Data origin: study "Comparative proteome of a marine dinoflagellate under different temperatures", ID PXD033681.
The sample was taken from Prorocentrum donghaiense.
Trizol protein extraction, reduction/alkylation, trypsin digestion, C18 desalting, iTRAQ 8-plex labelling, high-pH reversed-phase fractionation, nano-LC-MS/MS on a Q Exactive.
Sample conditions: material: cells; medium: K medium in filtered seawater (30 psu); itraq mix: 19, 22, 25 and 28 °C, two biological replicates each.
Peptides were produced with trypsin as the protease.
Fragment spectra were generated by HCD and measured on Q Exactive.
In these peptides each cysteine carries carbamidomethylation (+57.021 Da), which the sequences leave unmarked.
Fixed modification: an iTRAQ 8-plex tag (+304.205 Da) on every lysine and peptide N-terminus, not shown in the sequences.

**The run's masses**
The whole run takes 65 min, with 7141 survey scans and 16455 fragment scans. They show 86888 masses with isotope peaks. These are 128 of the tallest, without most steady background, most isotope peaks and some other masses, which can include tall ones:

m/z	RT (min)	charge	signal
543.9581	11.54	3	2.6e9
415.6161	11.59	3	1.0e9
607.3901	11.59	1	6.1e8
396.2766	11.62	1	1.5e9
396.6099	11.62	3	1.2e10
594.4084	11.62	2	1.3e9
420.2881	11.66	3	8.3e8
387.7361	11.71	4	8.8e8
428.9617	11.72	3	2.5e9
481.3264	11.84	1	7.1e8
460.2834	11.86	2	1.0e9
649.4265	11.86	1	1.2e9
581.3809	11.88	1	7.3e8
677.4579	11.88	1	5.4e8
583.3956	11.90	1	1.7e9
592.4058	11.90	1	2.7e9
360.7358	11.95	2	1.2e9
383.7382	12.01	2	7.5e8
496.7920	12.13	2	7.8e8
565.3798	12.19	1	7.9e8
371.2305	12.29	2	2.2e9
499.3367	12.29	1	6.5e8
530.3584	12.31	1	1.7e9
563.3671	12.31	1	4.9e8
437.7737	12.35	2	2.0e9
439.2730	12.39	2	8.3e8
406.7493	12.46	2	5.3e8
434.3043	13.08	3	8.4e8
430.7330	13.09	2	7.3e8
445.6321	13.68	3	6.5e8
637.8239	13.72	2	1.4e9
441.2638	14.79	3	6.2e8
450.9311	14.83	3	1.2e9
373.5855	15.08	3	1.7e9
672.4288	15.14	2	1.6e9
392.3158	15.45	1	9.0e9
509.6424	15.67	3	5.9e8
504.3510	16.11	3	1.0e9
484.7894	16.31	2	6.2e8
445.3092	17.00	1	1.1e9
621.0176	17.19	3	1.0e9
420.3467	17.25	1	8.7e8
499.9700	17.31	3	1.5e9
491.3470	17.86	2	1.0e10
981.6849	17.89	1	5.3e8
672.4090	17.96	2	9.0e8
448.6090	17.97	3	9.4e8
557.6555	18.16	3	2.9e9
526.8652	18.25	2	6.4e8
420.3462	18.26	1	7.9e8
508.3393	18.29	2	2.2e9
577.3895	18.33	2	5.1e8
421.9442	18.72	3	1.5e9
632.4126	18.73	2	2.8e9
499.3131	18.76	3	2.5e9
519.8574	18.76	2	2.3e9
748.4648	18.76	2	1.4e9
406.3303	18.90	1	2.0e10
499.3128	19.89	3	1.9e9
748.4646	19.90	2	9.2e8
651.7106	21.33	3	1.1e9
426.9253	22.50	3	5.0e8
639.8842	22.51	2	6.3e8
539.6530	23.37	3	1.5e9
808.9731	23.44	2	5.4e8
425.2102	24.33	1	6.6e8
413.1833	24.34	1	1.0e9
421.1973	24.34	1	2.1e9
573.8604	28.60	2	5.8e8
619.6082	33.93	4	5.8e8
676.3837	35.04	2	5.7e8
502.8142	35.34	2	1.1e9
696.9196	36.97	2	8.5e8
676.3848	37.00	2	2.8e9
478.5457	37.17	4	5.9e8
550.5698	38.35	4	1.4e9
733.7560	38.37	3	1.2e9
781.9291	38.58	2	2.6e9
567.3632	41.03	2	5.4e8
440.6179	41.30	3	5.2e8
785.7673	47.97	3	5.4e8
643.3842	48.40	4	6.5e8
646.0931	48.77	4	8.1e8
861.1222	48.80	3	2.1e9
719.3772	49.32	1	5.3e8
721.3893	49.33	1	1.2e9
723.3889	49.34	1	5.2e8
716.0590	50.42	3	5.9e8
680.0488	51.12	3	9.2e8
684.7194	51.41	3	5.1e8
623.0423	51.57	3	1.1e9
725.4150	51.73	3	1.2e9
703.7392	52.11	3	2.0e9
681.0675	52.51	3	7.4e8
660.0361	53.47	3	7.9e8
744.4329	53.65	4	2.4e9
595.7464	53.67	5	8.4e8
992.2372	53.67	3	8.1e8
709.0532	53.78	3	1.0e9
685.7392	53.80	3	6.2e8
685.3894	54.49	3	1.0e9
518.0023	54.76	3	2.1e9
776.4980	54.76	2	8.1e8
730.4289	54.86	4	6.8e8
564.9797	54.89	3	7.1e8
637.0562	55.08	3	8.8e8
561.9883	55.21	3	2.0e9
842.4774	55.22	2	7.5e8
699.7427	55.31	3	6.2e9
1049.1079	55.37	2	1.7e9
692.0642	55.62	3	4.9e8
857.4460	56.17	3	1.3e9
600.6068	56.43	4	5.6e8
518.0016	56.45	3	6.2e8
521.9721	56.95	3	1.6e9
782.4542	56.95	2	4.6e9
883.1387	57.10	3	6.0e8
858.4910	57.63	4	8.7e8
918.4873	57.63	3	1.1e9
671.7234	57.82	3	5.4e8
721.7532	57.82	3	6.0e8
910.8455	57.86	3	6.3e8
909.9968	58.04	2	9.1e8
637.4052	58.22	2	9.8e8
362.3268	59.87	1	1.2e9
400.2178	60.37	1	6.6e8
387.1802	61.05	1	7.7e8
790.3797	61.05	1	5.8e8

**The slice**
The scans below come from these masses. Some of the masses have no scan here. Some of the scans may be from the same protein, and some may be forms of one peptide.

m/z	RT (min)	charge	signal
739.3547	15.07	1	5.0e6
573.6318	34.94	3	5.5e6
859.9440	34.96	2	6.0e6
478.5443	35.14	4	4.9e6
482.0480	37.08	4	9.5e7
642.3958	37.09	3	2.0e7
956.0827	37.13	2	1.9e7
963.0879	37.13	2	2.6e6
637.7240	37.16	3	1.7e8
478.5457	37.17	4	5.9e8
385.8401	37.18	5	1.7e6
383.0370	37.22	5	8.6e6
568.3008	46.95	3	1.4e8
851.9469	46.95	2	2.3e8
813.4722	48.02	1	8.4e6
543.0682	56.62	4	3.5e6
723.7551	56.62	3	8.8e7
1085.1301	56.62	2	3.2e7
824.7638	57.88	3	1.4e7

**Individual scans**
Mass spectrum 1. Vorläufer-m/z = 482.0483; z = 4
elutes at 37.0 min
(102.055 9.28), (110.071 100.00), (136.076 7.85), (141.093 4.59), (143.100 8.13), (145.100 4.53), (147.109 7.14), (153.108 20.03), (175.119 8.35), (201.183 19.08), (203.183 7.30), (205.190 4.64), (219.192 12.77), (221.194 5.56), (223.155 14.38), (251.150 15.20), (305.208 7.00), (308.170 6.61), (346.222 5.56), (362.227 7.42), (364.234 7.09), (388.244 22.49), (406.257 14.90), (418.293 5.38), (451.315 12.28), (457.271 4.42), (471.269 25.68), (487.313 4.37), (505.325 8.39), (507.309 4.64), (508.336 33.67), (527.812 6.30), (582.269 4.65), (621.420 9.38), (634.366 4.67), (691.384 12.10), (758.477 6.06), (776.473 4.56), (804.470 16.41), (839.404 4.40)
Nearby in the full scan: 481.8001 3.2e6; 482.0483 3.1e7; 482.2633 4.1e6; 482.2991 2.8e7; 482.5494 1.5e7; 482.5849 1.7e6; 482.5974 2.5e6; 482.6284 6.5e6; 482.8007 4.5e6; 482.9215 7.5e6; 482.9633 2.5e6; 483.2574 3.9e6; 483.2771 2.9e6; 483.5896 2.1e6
Candidates, best first:
1. TVEGIHIIHLGK [0.99]
Peak identities: [(451.32, "y_1"), (508.34, "y_2"), (621.42, "y_3"), (758.48, "y_4"), (507.31, "y_11^3"), (406.26, "b_1"), (505.33, "b_2"), (634.37, "b_3"), (691.38, "b_4"), (804.47, "b_5"), (471.27, "b_6^2"), (527.81, "b_7^2"), (487.31, "b_2-18"), (776.47, "a_5"), (223.16, "internal-IH-28"), (251.15, "internal-IH"), (308.17, "internal-GIH"), (364.23, "internal-IHI"), (102.06, "Imm-E"), (110.07, "Imm-H"), (305.21, "intact tag")]

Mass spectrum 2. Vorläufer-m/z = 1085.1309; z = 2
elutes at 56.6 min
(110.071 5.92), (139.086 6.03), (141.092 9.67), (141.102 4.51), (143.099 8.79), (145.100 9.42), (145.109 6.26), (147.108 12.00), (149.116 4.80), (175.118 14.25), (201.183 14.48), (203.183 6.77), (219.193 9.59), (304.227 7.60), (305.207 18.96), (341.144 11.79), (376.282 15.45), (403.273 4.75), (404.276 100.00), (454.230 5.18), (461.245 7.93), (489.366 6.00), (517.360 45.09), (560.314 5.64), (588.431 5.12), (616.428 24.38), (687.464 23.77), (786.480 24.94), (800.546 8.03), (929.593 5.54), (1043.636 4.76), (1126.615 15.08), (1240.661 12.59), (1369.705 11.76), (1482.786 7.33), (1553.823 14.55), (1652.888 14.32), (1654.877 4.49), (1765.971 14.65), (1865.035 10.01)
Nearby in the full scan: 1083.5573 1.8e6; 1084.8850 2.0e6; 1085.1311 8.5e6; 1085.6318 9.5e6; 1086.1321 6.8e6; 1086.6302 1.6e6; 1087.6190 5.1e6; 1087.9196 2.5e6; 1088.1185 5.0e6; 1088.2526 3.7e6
Candidates, best first:
1. VIVAIENPQDIIVASQR [0.99]
Peak identities: [(175.12, "y_1"), (461.25, "y_4"), (560.31, "y_5"), (786.48, "y_7"), (1126.62, "y_10"), (1240.66, "y_11"), (1369.71, "y_12"), (1482.79, "y_13"), (1553.82, "y_14"), (1652.89, "y_15"), (1765.97, "y_16"), (404.28, "b_1"), (517.36, "b_2"), (616.43, "b_3"), (687.46, "b_4"), (800.55, "b_5"), (929.59, "b_6"), (1043.64, "b_7"), (376.28, "a_1"), (489.37, "a_2"), (588.43, "a_3"), (341.14, "internal-ENP"), (454.23, "internal-IENP")]

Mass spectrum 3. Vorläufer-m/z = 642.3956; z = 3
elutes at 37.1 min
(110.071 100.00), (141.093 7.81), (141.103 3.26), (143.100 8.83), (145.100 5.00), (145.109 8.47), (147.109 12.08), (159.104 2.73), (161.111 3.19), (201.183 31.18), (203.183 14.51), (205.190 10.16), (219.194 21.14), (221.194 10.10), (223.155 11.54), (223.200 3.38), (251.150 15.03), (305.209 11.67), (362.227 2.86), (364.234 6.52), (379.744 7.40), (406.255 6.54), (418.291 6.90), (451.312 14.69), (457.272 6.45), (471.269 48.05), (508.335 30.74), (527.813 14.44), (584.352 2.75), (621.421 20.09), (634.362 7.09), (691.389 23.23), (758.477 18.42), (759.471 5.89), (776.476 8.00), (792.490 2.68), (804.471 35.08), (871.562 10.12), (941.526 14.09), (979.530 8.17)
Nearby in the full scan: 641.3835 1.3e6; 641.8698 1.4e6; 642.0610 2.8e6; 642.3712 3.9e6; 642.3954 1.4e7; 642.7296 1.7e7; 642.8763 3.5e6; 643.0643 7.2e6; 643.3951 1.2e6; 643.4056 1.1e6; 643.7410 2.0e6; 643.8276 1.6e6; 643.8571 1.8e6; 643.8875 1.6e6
Same neutral mass as scan 1, at another charge and at about the same time. Recurring here: scan 1's b_4, b_5, b_6^2, b_7^2, y_1, y_2, y_3 and y_4.
Candidates, best first:
1. TVEGIHIIHLGK [0.99]
Peak identities: [(451.31, "y_1"), (508.34, "y_2"), (621.42, "y_3"), (758.48, "y_4"), (379.74, "y_4^2"), (871.56, "y_5"), (406.26, "b_1"), (634.36, "b_3"), (691.39, "b_4"), (804.47, "b_5"), (941.53, "b_6"), (471.27, "b_6^2"), (527.81, "b_7^2"), (584.35, "b_8^2"), (776.48, "a_5"), (223.16, "internal-IH-28"), (251.15, "internal-IH"), (364.23, "internal-IHI"), (110.07, "Imm-H"), (305.21, "intact tag")]

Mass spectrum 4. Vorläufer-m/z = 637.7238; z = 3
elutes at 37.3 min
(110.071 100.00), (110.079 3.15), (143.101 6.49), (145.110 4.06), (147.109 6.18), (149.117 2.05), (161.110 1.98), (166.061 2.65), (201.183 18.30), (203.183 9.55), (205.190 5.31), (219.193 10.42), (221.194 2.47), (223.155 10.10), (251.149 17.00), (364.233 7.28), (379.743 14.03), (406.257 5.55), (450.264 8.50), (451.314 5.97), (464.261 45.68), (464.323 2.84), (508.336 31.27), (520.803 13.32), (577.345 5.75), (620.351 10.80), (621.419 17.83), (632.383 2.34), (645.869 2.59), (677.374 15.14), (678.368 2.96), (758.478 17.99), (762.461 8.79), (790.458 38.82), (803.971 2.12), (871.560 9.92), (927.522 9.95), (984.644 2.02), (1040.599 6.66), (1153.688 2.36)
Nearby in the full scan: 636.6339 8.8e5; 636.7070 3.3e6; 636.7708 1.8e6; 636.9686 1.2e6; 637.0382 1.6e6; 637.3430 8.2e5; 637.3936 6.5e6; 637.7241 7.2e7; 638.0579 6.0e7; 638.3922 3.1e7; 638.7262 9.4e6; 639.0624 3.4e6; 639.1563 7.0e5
Candidates, best first:
1. TVDGIHIIHLGK [0.99]
Peak identities: [(451.31, "y_1"), (508.34, "y_2"), (621.42, "y_3"), (758.48, "y_4"), (379.74, "y_4^2"), (871.56, "y_5"), (984.64, "y_6"), (406.26, "b_1"), (620.35, "b_3"), (677.37, "b_4"), (790.46, "b_5"), (927.52, "b_6"), (464.26, "b_6^2"), (1040.60, "b_7"), (520.80, "b_7^2"), (1153.69, "b_8"), (577.35, "b_8^2"), (645.87, "b_9^2"), (762.46, "a_5"), (223.16, "internal-IH-28"), (251.15, "internal-IH"), (364.23, "internal-IHI"), (110.07, "Imm-H")]

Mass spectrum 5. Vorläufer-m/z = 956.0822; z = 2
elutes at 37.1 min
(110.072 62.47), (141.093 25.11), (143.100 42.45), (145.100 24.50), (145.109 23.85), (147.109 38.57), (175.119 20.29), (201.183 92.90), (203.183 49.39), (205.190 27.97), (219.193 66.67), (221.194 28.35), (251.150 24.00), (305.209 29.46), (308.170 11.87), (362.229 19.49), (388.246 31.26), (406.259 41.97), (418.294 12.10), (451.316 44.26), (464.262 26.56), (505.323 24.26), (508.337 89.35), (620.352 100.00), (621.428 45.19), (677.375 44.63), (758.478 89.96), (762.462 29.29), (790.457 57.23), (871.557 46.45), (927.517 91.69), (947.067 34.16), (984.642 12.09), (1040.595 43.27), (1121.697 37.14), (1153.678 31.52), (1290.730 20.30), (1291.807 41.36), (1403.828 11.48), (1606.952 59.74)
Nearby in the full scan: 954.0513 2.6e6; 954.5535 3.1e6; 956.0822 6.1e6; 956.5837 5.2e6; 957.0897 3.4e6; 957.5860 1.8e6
The same neutral mass as scan 4, at another charge and at about the same time. Shared peaks include scan 4's b_7, b_8, y_1, y_2, y_3, y_4, y_5 and y_6.
Candidates, best first:
1. TVDGIHIIHLGK [0.99]
Peak identities: [(451.32, "y_1"), (508.34, "y_2"), (621.43, "y_3"), (758.48, "y_4"), (871.56, "y_5"), (984.64, "y_6"), (1121.70, "y_7"), (1291.81, "y_9"), (406.26, "b_1"), (505.32, "b_2"), (620.35, "b_3"), (677.38, "b_4"), (790.46, "b_5"), (927.52, "b_6"), (464.26, "b_6^2"), (1040.60, "b_7"), (1153.68, "b_8"), (1290.73, "b_9"), (1403.83, "b_10"), (762.46, "a_5"), (947.07, "precursor-18^2"), (251.15, "internal-IH"), (308.17, "internal-GIH"), (110.07, "Imm-H"), (305.21, "intact tag")]

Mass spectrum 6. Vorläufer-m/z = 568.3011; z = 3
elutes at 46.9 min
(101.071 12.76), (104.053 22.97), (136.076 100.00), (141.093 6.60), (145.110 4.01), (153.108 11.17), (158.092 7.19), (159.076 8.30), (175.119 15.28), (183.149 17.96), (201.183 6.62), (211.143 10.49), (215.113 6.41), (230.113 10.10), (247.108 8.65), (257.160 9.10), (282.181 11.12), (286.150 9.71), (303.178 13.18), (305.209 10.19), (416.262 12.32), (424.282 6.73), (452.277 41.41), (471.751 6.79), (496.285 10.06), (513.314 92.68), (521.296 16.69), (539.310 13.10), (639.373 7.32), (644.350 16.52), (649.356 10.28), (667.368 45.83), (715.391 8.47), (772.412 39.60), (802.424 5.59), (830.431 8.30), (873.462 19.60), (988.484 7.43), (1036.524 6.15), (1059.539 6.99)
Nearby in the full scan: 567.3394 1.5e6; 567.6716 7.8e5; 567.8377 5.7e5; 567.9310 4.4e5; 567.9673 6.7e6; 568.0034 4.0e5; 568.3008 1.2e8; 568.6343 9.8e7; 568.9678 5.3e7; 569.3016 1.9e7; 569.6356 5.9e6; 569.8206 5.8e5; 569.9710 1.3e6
Candidates, best first:
1. FSQYTGAMPLAGR [0.99]
Peak identities: [(175.12, "y_1"), (303.18, "y_3"), (416.26, "y_4"), (513.31, "y_5"), (257.16, "y_5^2"), (644.35, "y_6"), (715.39, "y_7"), (772.41, "y_8"), (873.46, "y_9"), (1036.52, "y_10"), (452.28, "b_1"), (539.31, "b_2"), (667.37, "b_3"), (830.43, "b_4"), (1059.54, "b_7"), (158.09, "y_1-17"), (215.11, "y_2-17"), (286.15, "y_3-17"), (496.29, "y_5-17"), (521.30, "b_2-18"), (649.36, "b_3-18"), (424.28, "a_1"), (639.37, "a_3"), (159.08, "internal-TG"), (183.15, "internal-PL-28"), (211.14, "internal-PL"), (230.11, "internal-TGA"), (282.18, "internal-PLA"), (101.07, "Imm-Q"), (104.05, "Imm-M"), (136.08, "Imm-Y")]

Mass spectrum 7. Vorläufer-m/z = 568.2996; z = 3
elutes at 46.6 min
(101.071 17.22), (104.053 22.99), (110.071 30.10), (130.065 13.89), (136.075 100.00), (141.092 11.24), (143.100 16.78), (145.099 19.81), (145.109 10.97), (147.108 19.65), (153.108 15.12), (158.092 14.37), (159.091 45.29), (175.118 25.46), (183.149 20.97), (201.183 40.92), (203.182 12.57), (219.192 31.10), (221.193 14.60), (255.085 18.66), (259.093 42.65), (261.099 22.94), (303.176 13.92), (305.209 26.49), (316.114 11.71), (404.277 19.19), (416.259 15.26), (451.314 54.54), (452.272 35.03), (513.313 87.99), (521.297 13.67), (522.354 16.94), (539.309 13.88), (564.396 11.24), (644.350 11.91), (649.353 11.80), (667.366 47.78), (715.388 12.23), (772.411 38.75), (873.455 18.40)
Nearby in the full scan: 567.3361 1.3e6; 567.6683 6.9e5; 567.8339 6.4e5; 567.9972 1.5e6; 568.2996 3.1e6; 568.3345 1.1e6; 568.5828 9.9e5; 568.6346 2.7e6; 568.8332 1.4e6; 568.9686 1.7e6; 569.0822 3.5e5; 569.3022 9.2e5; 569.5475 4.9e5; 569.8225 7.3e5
Same precursor as scan 6 and at about the same time. Recurring here: scan 6's y_1, y_3, y_4, y_5, y_6, y_7, y_8 and y_9.
Candidates, best first:
1. FSQYTGAMPLAGR [0.99]
Peak identities: [(175.12, "y_1"), (303.18, "y_3"), (416.26, "y_4"), (513.31, "y_5"), (644.35, "y_6"), (715.39, "y_7"), (772.41, "y_8"), (873.46, "y_9"), (452.27, "b_1"), (539.31, "b_2"), (667.37, "b_3"), (158.09, "y_1-17"), (521.30, "b_2-18"), (649.35, "b_3-18"), (101.07, "Imm-Q"), (104.05, "Imm-M"), (136.08, "Imm-Y"), (305.21, "intact tag")]

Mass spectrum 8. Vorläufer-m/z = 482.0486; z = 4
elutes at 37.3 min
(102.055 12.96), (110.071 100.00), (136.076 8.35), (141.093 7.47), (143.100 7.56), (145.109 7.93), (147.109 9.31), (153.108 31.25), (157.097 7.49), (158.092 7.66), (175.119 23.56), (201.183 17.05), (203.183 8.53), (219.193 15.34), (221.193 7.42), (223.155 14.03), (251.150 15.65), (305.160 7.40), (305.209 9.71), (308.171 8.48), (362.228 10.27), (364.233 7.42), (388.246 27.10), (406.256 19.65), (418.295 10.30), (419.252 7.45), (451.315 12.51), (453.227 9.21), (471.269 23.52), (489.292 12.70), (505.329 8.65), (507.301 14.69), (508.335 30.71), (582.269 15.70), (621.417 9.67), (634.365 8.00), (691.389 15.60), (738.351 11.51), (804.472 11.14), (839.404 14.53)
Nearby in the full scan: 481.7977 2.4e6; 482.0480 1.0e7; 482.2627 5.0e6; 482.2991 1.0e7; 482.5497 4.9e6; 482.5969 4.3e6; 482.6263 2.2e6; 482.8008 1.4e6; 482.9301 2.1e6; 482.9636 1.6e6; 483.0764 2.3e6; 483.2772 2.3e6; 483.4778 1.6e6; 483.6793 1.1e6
Same neutral mass as scan 3, in a different charge state and at about the same time. The peaks in common include that scan's b_1, b_3, b_4, b_5, b_6^2, y_1, y_2 and y_3.
Candidates, best first:
1. TVEGIHIIHLGK [0.99]
Peak identities: [(451.32, "y_1"), (508.34, "y_2"), (621.42, "y_3"), (406.26, "b_1"), (505.33, "b_2"), (634.37, "b_3"), (691.39, "b_4"), (804.47, "b_5"), (471.27, "b_6^2"), (308.17, "internal-GIH"), (364.23, "internal-IHI"), (102.06, "Imm-E"), (110.07, "Imm-H"), (305.21, "intact tag")]

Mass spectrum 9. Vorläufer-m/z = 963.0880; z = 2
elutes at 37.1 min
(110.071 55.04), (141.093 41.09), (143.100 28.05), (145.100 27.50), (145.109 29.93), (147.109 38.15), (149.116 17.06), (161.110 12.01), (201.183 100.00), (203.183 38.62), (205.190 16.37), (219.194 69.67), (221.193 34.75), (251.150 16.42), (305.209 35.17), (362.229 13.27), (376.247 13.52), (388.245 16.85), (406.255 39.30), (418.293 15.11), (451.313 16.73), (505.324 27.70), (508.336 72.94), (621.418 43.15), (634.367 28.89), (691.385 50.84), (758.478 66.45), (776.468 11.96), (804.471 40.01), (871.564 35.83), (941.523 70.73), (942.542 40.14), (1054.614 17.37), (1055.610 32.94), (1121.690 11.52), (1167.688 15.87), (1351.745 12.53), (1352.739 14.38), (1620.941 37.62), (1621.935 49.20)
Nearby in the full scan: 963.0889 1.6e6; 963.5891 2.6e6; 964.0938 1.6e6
Same neutral mass as scan 1, at another charge and at about the same time. Recurring here: scan 1's b_2, b_3, b_4, b_5, y_1, y_2, y_3 and y_4.
Candidates, best first:
1. TVEGIHIIHLGK [0.99]
Peak identities: [(451.31, "y_1"), (508.34, "y_2"), (621.42, "y_3"), (758.48, "y_4"), (871.56, "y_5"), (1121.69, "y_7"), (406.26, "b_1"), (505.32, "b_2"), (634.37, "b_3"), (691.39, "b_4"), (804.47, "b_5"), (941.52, "b_6"), (1054.61, "b_7"), (1167.69, "b_8"), (251.15, "internal-IH"), (110.07, "Imm-H"), (305.21, "intact tag")]

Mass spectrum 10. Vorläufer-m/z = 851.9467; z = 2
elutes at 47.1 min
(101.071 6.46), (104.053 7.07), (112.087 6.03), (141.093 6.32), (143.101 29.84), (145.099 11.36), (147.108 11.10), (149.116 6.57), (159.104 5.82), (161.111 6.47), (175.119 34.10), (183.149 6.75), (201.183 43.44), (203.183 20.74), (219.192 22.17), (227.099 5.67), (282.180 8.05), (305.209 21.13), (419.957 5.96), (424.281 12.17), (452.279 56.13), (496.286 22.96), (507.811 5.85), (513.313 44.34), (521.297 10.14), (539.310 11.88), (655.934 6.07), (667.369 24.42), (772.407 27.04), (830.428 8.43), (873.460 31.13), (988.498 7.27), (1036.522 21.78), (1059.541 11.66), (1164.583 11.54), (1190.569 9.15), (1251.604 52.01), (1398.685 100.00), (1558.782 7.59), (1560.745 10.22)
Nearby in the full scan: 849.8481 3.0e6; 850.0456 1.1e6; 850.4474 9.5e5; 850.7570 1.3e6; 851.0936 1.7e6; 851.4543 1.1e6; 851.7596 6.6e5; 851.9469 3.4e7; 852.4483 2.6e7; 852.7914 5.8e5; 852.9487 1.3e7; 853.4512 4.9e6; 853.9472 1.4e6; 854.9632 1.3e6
The same neutral mass as scan 7, in a different charge state. The peaks in common include that scan's b_1, b_2, b_3, y_1, y_5, y_8 and y_9.
Candidates, best first:
1. FSQYTGAMPLAGR [0.99]
Peak identities: [(175.12, "y_1"), (513.31, "y_5"), (772.41, "y_8"), (873.46, "y_9"), (1036.52, "y_10"), (1164.58, "y_11"), (1251.60, "y_12"), (452.28, "b_1"), (539.31, "b_2"), (667.37, "b_3"), (830.43, "b_4"), (988.50, "b_6"), (1059.54, "b_7"), (1190.57, "b_8"), (496.29, "y_5-17"), (521.30, "b_2-18"), (424.28, "a_1"), (282.18, "internal-PLA"), (101.07, "Imm-Q"), (104.05, "Imm-M"), (112.09, "Imm-R-17"), (305.21, "intact tag")]

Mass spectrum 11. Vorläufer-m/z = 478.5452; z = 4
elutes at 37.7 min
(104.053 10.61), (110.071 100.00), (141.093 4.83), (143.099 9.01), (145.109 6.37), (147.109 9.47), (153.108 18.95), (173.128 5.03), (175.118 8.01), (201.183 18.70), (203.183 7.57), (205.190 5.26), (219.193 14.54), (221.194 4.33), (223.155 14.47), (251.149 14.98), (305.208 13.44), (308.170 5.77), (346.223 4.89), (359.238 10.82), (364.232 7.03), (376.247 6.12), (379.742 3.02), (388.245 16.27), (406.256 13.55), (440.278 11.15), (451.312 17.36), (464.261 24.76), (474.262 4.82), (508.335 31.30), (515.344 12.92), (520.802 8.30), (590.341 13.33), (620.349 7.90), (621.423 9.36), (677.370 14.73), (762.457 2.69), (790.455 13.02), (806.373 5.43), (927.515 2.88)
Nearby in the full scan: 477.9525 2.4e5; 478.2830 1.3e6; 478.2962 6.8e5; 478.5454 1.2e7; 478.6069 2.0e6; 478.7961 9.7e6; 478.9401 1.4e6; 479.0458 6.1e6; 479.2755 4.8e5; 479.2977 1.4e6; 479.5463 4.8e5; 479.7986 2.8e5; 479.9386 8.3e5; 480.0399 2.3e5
Same neutral mass as scan 5, at another charge. Recurring here: that scan's b_3, b_4, b_5, b_6, b_6^2, y_1, y_2 and y_3.
Candidates, best first:
1. TVDGIHIIHLGK [0.99]
Peak identities: [(451.31, "y_1"), (508.34, "y_2"), (621.42, "y_3"), (379.74, "y_4^2"), (406.26, "b_1"), (620.35, "b_3"), (677.37, "b_4"), (790.46, "b_5"), (927.52, "b_6"), (464.26, "b_6^2"), (520.80, "b_7^2"), (762.46, "a_5"), (223.16, "internal-IH-28"), (251.15, "internal-IH"), (308.17, "internal-GIH"), (364.23, "internal-IHI"), (110.07, "Imm-H"), (305.21, "intact tag")]

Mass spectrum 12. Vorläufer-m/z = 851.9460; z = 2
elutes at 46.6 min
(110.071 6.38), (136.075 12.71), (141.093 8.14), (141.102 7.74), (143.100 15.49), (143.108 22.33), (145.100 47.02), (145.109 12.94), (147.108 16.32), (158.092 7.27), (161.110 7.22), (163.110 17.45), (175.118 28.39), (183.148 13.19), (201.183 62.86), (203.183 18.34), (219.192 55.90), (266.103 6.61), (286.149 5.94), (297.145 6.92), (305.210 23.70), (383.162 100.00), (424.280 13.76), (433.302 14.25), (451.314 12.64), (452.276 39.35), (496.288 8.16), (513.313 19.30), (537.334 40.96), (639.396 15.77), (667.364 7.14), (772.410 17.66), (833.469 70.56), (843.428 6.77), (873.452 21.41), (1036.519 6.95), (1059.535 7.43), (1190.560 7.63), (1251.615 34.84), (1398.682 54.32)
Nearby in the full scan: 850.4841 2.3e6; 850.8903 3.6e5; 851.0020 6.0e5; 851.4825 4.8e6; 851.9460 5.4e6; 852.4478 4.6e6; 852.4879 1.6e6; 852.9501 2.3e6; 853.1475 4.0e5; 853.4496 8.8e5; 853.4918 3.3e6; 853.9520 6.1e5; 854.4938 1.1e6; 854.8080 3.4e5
The same neutral mass as scan 7, in a different charge state and at about the same time. Recurring here: scan 7's b_1, b_3, y_1, y_5, y_8 and y_9.
Candidates, best first:
1. FSQYTGAMPLAGR [0.99]
Peak identities: [(175.12, "y_1"), (513.31, "y_5"), (772.41, "y_8"), (873.45, "y_9"), (1036.52, "y_10"), (1251.62, "y_12"), (452.28, "b_1"), (667.36, "b_3"), (1059.54, "b_7"), (1190.56, "b_8"), (158.09, "y_1-17"), (286.15, "y_3-17"), (496.29, "y_5-17"), (424.28, "a_1"), (843.43, "precursor-17^2"), (136.08, "Imm-Y"), (305.21, "intact tag")]

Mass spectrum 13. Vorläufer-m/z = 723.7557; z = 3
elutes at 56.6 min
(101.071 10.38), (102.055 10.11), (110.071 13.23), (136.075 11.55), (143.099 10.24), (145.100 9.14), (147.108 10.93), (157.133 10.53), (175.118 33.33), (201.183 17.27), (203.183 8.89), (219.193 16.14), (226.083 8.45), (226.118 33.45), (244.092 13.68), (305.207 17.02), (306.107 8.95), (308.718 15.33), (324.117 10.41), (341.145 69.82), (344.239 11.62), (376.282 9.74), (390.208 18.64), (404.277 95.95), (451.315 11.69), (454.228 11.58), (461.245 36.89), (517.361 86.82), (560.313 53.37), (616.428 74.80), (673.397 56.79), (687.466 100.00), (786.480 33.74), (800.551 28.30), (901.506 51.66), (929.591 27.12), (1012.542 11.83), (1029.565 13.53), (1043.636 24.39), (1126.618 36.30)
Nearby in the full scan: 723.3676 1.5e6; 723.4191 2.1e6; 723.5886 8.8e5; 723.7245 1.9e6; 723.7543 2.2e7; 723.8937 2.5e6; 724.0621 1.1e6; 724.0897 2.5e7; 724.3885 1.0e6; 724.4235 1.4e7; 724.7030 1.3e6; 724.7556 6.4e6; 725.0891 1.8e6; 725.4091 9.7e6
Same neutral mass as scan 2, in a different charge state and at about the same time. Recurring here: that scan's b_5, b_6, b_7, y_1, y_4, y_5, y_7 and y_10.
Candidates, best first:
1. VIVAIENPQDIIVASQR [0.99]
Peak identities: [(175.12, "y_1"), (390.21, "y_3"), (461.25, "y_4"), (560.31, "y_5"), (673.40, "y_6"), (786.48, "y_7"), (901.51, "y_8"), (1029.57, "y_9"), (1126.62, "y_10"), (404.28, "b_1"), (517.36, "b_2"), (616.43, "b_3"), (687.47, "b_4"), (800.55, "b_5"), (929.59, "b_6"), (1043.64, "b_7"), (1012.54, "y_9-17"), (376.28, "a_1"), (226.08, "internal-EN-18"), (226.12, "internal-PQ"), (244.09, "internal-EN"), (341.15, "internal-ENP"), (454.23, "internal-IENP"), (101.07, "Imm-Q"), (102.06, "Imm-E")]

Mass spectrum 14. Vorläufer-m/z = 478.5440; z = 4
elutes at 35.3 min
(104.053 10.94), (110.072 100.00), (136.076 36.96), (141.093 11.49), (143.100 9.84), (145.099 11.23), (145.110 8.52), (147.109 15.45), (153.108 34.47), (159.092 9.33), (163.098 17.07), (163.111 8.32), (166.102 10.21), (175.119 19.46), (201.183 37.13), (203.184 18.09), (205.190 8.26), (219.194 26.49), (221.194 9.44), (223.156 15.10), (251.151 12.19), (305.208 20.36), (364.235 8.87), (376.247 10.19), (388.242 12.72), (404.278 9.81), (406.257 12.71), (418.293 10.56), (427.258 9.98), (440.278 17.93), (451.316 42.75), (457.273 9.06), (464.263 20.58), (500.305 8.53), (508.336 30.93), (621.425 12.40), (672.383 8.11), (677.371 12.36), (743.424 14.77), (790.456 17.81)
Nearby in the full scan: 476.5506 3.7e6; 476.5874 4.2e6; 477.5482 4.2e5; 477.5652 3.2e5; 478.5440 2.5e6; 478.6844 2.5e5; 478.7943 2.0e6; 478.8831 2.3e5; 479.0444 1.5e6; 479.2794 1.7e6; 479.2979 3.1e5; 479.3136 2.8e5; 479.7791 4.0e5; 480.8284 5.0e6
Same neutral mass as scan 4, in a different charge state, but 2 min earlier. The peaks in common include that scan's b_1, b_4, b_5, b_6^2, y_1, y_2 and y_3.
Candidates, best first:
1. TVDGIHIIHLGK [0.99]
Peak identities: [(451.32, "y_1"), (508.34, "y_2"), (621.43, "y_3"), (406.26, "b_1"), (677.37, "b_4"), (790.46, "b_5"), (464.26, "b_6^2"), (364.24, "internal-IHI"), (110.07, "Imm-H")]

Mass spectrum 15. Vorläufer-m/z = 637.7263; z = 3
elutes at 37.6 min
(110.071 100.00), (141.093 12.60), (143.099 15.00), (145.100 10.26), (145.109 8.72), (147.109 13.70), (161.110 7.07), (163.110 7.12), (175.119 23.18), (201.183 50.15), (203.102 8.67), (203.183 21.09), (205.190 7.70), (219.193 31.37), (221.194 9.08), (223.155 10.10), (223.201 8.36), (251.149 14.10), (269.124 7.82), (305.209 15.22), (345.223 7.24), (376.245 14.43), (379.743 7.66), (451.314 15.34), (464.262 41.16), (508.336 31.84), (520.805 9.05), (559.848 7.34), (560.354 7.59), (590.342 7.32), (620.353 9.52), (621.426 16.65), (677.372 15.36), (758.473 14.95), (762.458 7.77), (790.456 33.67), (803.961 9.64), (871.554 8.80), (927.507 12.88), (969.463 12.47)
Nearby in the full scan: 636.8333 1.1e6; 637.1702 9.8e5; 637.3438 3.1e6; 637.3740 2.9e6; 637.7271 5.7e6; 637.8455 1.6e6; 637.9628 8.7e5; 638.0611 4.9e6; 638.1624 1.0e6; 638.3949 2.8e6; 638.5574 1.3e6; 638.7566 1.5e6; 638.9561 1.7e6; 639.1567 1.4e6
The same neutral mass as scan 11, in a different charge state and at about the same time. The peaks in common include scan 11's b_5, b_6, b_6^2, b_7^2, y_1, y_2, y_3 and y_4^2.
Candidates, best first:
1. TVDGIHIIHLGK [0.99]
Peak identities: [(451.31, "y_1"), (508.34, "y_2"), (621.43, "y_3"), (758.47, "y_4"), (379.74, "y_4^2"), (871.55, "y_5"), (620.35, "b_3"), (677.37, "b_4"), (790.46, "b_5"), (927.51, "b_6"), (464.26, "b_6^2"), (520.81, "b_7^2"), (762.46, "a_5"), (223.16, "internal-IH-28"), (251.15, "internal-IH"), (110.07, "Imm-H"), (305.21, "intact tag")]

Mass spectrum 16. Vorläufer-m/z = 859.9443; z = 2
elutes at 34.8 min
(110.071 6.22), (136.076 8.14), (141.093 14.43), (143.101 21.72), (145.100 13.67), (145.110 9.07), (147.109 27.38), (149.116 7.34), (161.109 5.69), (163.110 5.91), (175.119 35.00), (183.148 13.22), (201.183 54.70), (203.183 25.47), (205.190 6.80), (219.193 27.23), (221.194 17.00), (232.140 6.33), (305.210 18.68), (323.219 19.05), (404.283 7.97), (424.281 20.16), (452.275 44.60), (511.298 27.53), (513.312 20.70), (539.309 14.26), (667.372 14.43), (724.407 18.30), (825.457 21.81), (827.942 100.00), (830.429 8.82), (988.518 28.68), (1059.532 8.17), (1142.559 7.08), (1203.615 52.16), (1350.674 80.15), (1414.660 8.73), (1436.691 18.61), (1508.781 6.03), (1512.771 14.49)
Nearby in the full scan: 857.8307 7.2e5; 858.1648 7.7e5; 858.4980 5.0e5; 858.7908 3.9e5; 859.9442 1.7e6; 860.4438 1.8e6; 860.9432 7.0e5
Against scan 6, this peptide measures about 15.99 Da heavier. Recurring here: that scan's b_1, b_2, b_3, b_4, b_7, y_1 and y_5.
Candidates, best first:
1. FSQYTGAM(+15.99)PLAGR [0.99]
Peak identities: [(175.12, "y_1"), (232.14, "y_2"), (513.31, "y_5"), (452.28, "b_1"), (539.31, "b_2"), (667.37, "b_3"), (830.43, "b_4"), (988.52, "b_6"), (1059.53, "b_7"), (724.41, "y_8-64"), (825.46, "y_9-64"), (424.28, "a_1"), (827.94, "precursor-64^2"), (136.08, "Imm-Y"), (305.21, "intact tag")]

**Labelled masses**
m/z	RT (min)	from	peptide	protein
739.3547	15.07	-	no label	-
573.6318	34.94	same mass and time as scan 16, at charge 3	FSQYTGAM(+15.99)PLAGR	Small ribosomal subunit protein uS2 (A0ABN9Q667)
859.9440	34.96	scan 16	FSQYTGAM(+15.99)PLAGR	Small ribosomal subunit protein uS2 (A0ABN9Q667)
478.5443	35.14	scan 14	TVDGIHIIHLGK	Small ribosomal subunit protein uS2 (A0ABN9Q667)
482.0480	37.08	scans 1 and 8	TVEGIHIIHLGK	a variant or close relative of Small ribosomal subunit protein uS2 (A0ABN9Q667)
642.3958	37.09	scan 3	TVEGIHIIHLGK	a variant or close relative of Small ribosomal subunit protein uS2 (A0ABN9Q667)
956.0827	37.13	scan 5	TVDGIHIIHLGK	Small ribosomal subunit protein uS2 (A0ABN9Q667)
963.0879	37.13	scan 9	TVEGIHIIHLGK	a variant or close relative of Small ribosomal subunit protein uS2 (A0ABN9Q667)
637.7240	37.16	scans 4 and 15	TVDGIHIIHLGK	Small ribosomal subunit protein uS2 (A0ABN9Q667)
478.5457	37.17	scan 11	TVDGIHIIHLGK	Small ribosomal subunit protein uS2 (A0ABN9Q667)
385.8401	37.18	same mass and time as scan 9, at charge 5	TVEGIHIIHLGK	a variant or close relative of Small ribosomal subunit protein uS2 (A0ABN9Q667)
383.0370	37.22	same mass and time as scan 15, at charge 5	TVDGIHIIHLGK	Small ribosomal subunit protein uS2 (A0ABN9Q667)
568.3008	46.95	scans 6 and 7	FSQYTGAMPLAGR	Small ribosomal subunit protein uS2 (A0ABN9Q667)
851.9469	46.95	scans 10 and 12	FSQYTGAMPLAGR	Small ribosomal subunit protein uS2 (A0ABN9Q667)
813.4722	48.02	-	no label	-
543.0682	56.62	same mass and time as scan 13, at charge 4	VIVAIENPQDIIVASQR	Small ribosomal subunit protein uS2 (A0ABN9Q667)
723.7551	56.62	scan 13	VIVAIENPQDIIVASQR	Small ribosomal subunit protein uS2 (A0ABN9Q667)
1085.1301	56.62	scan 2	VIVAIENPQDIIVASQR	Small ribosomal subunit protein uS2 (A0ABN9Q667)
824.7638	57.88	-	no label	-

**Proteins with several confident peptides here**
- Scans 1, 2, 3, 4, 5, 6, 7, 8, 9, 10, 11, 12, 13, 14, 15 and 16: 4 peptides of Small ribosomal subunit protein uS2 (PCOR1329_LOCUS8151, A0ABN9Q667, Prorocentrum cordatum) or of its close relatives.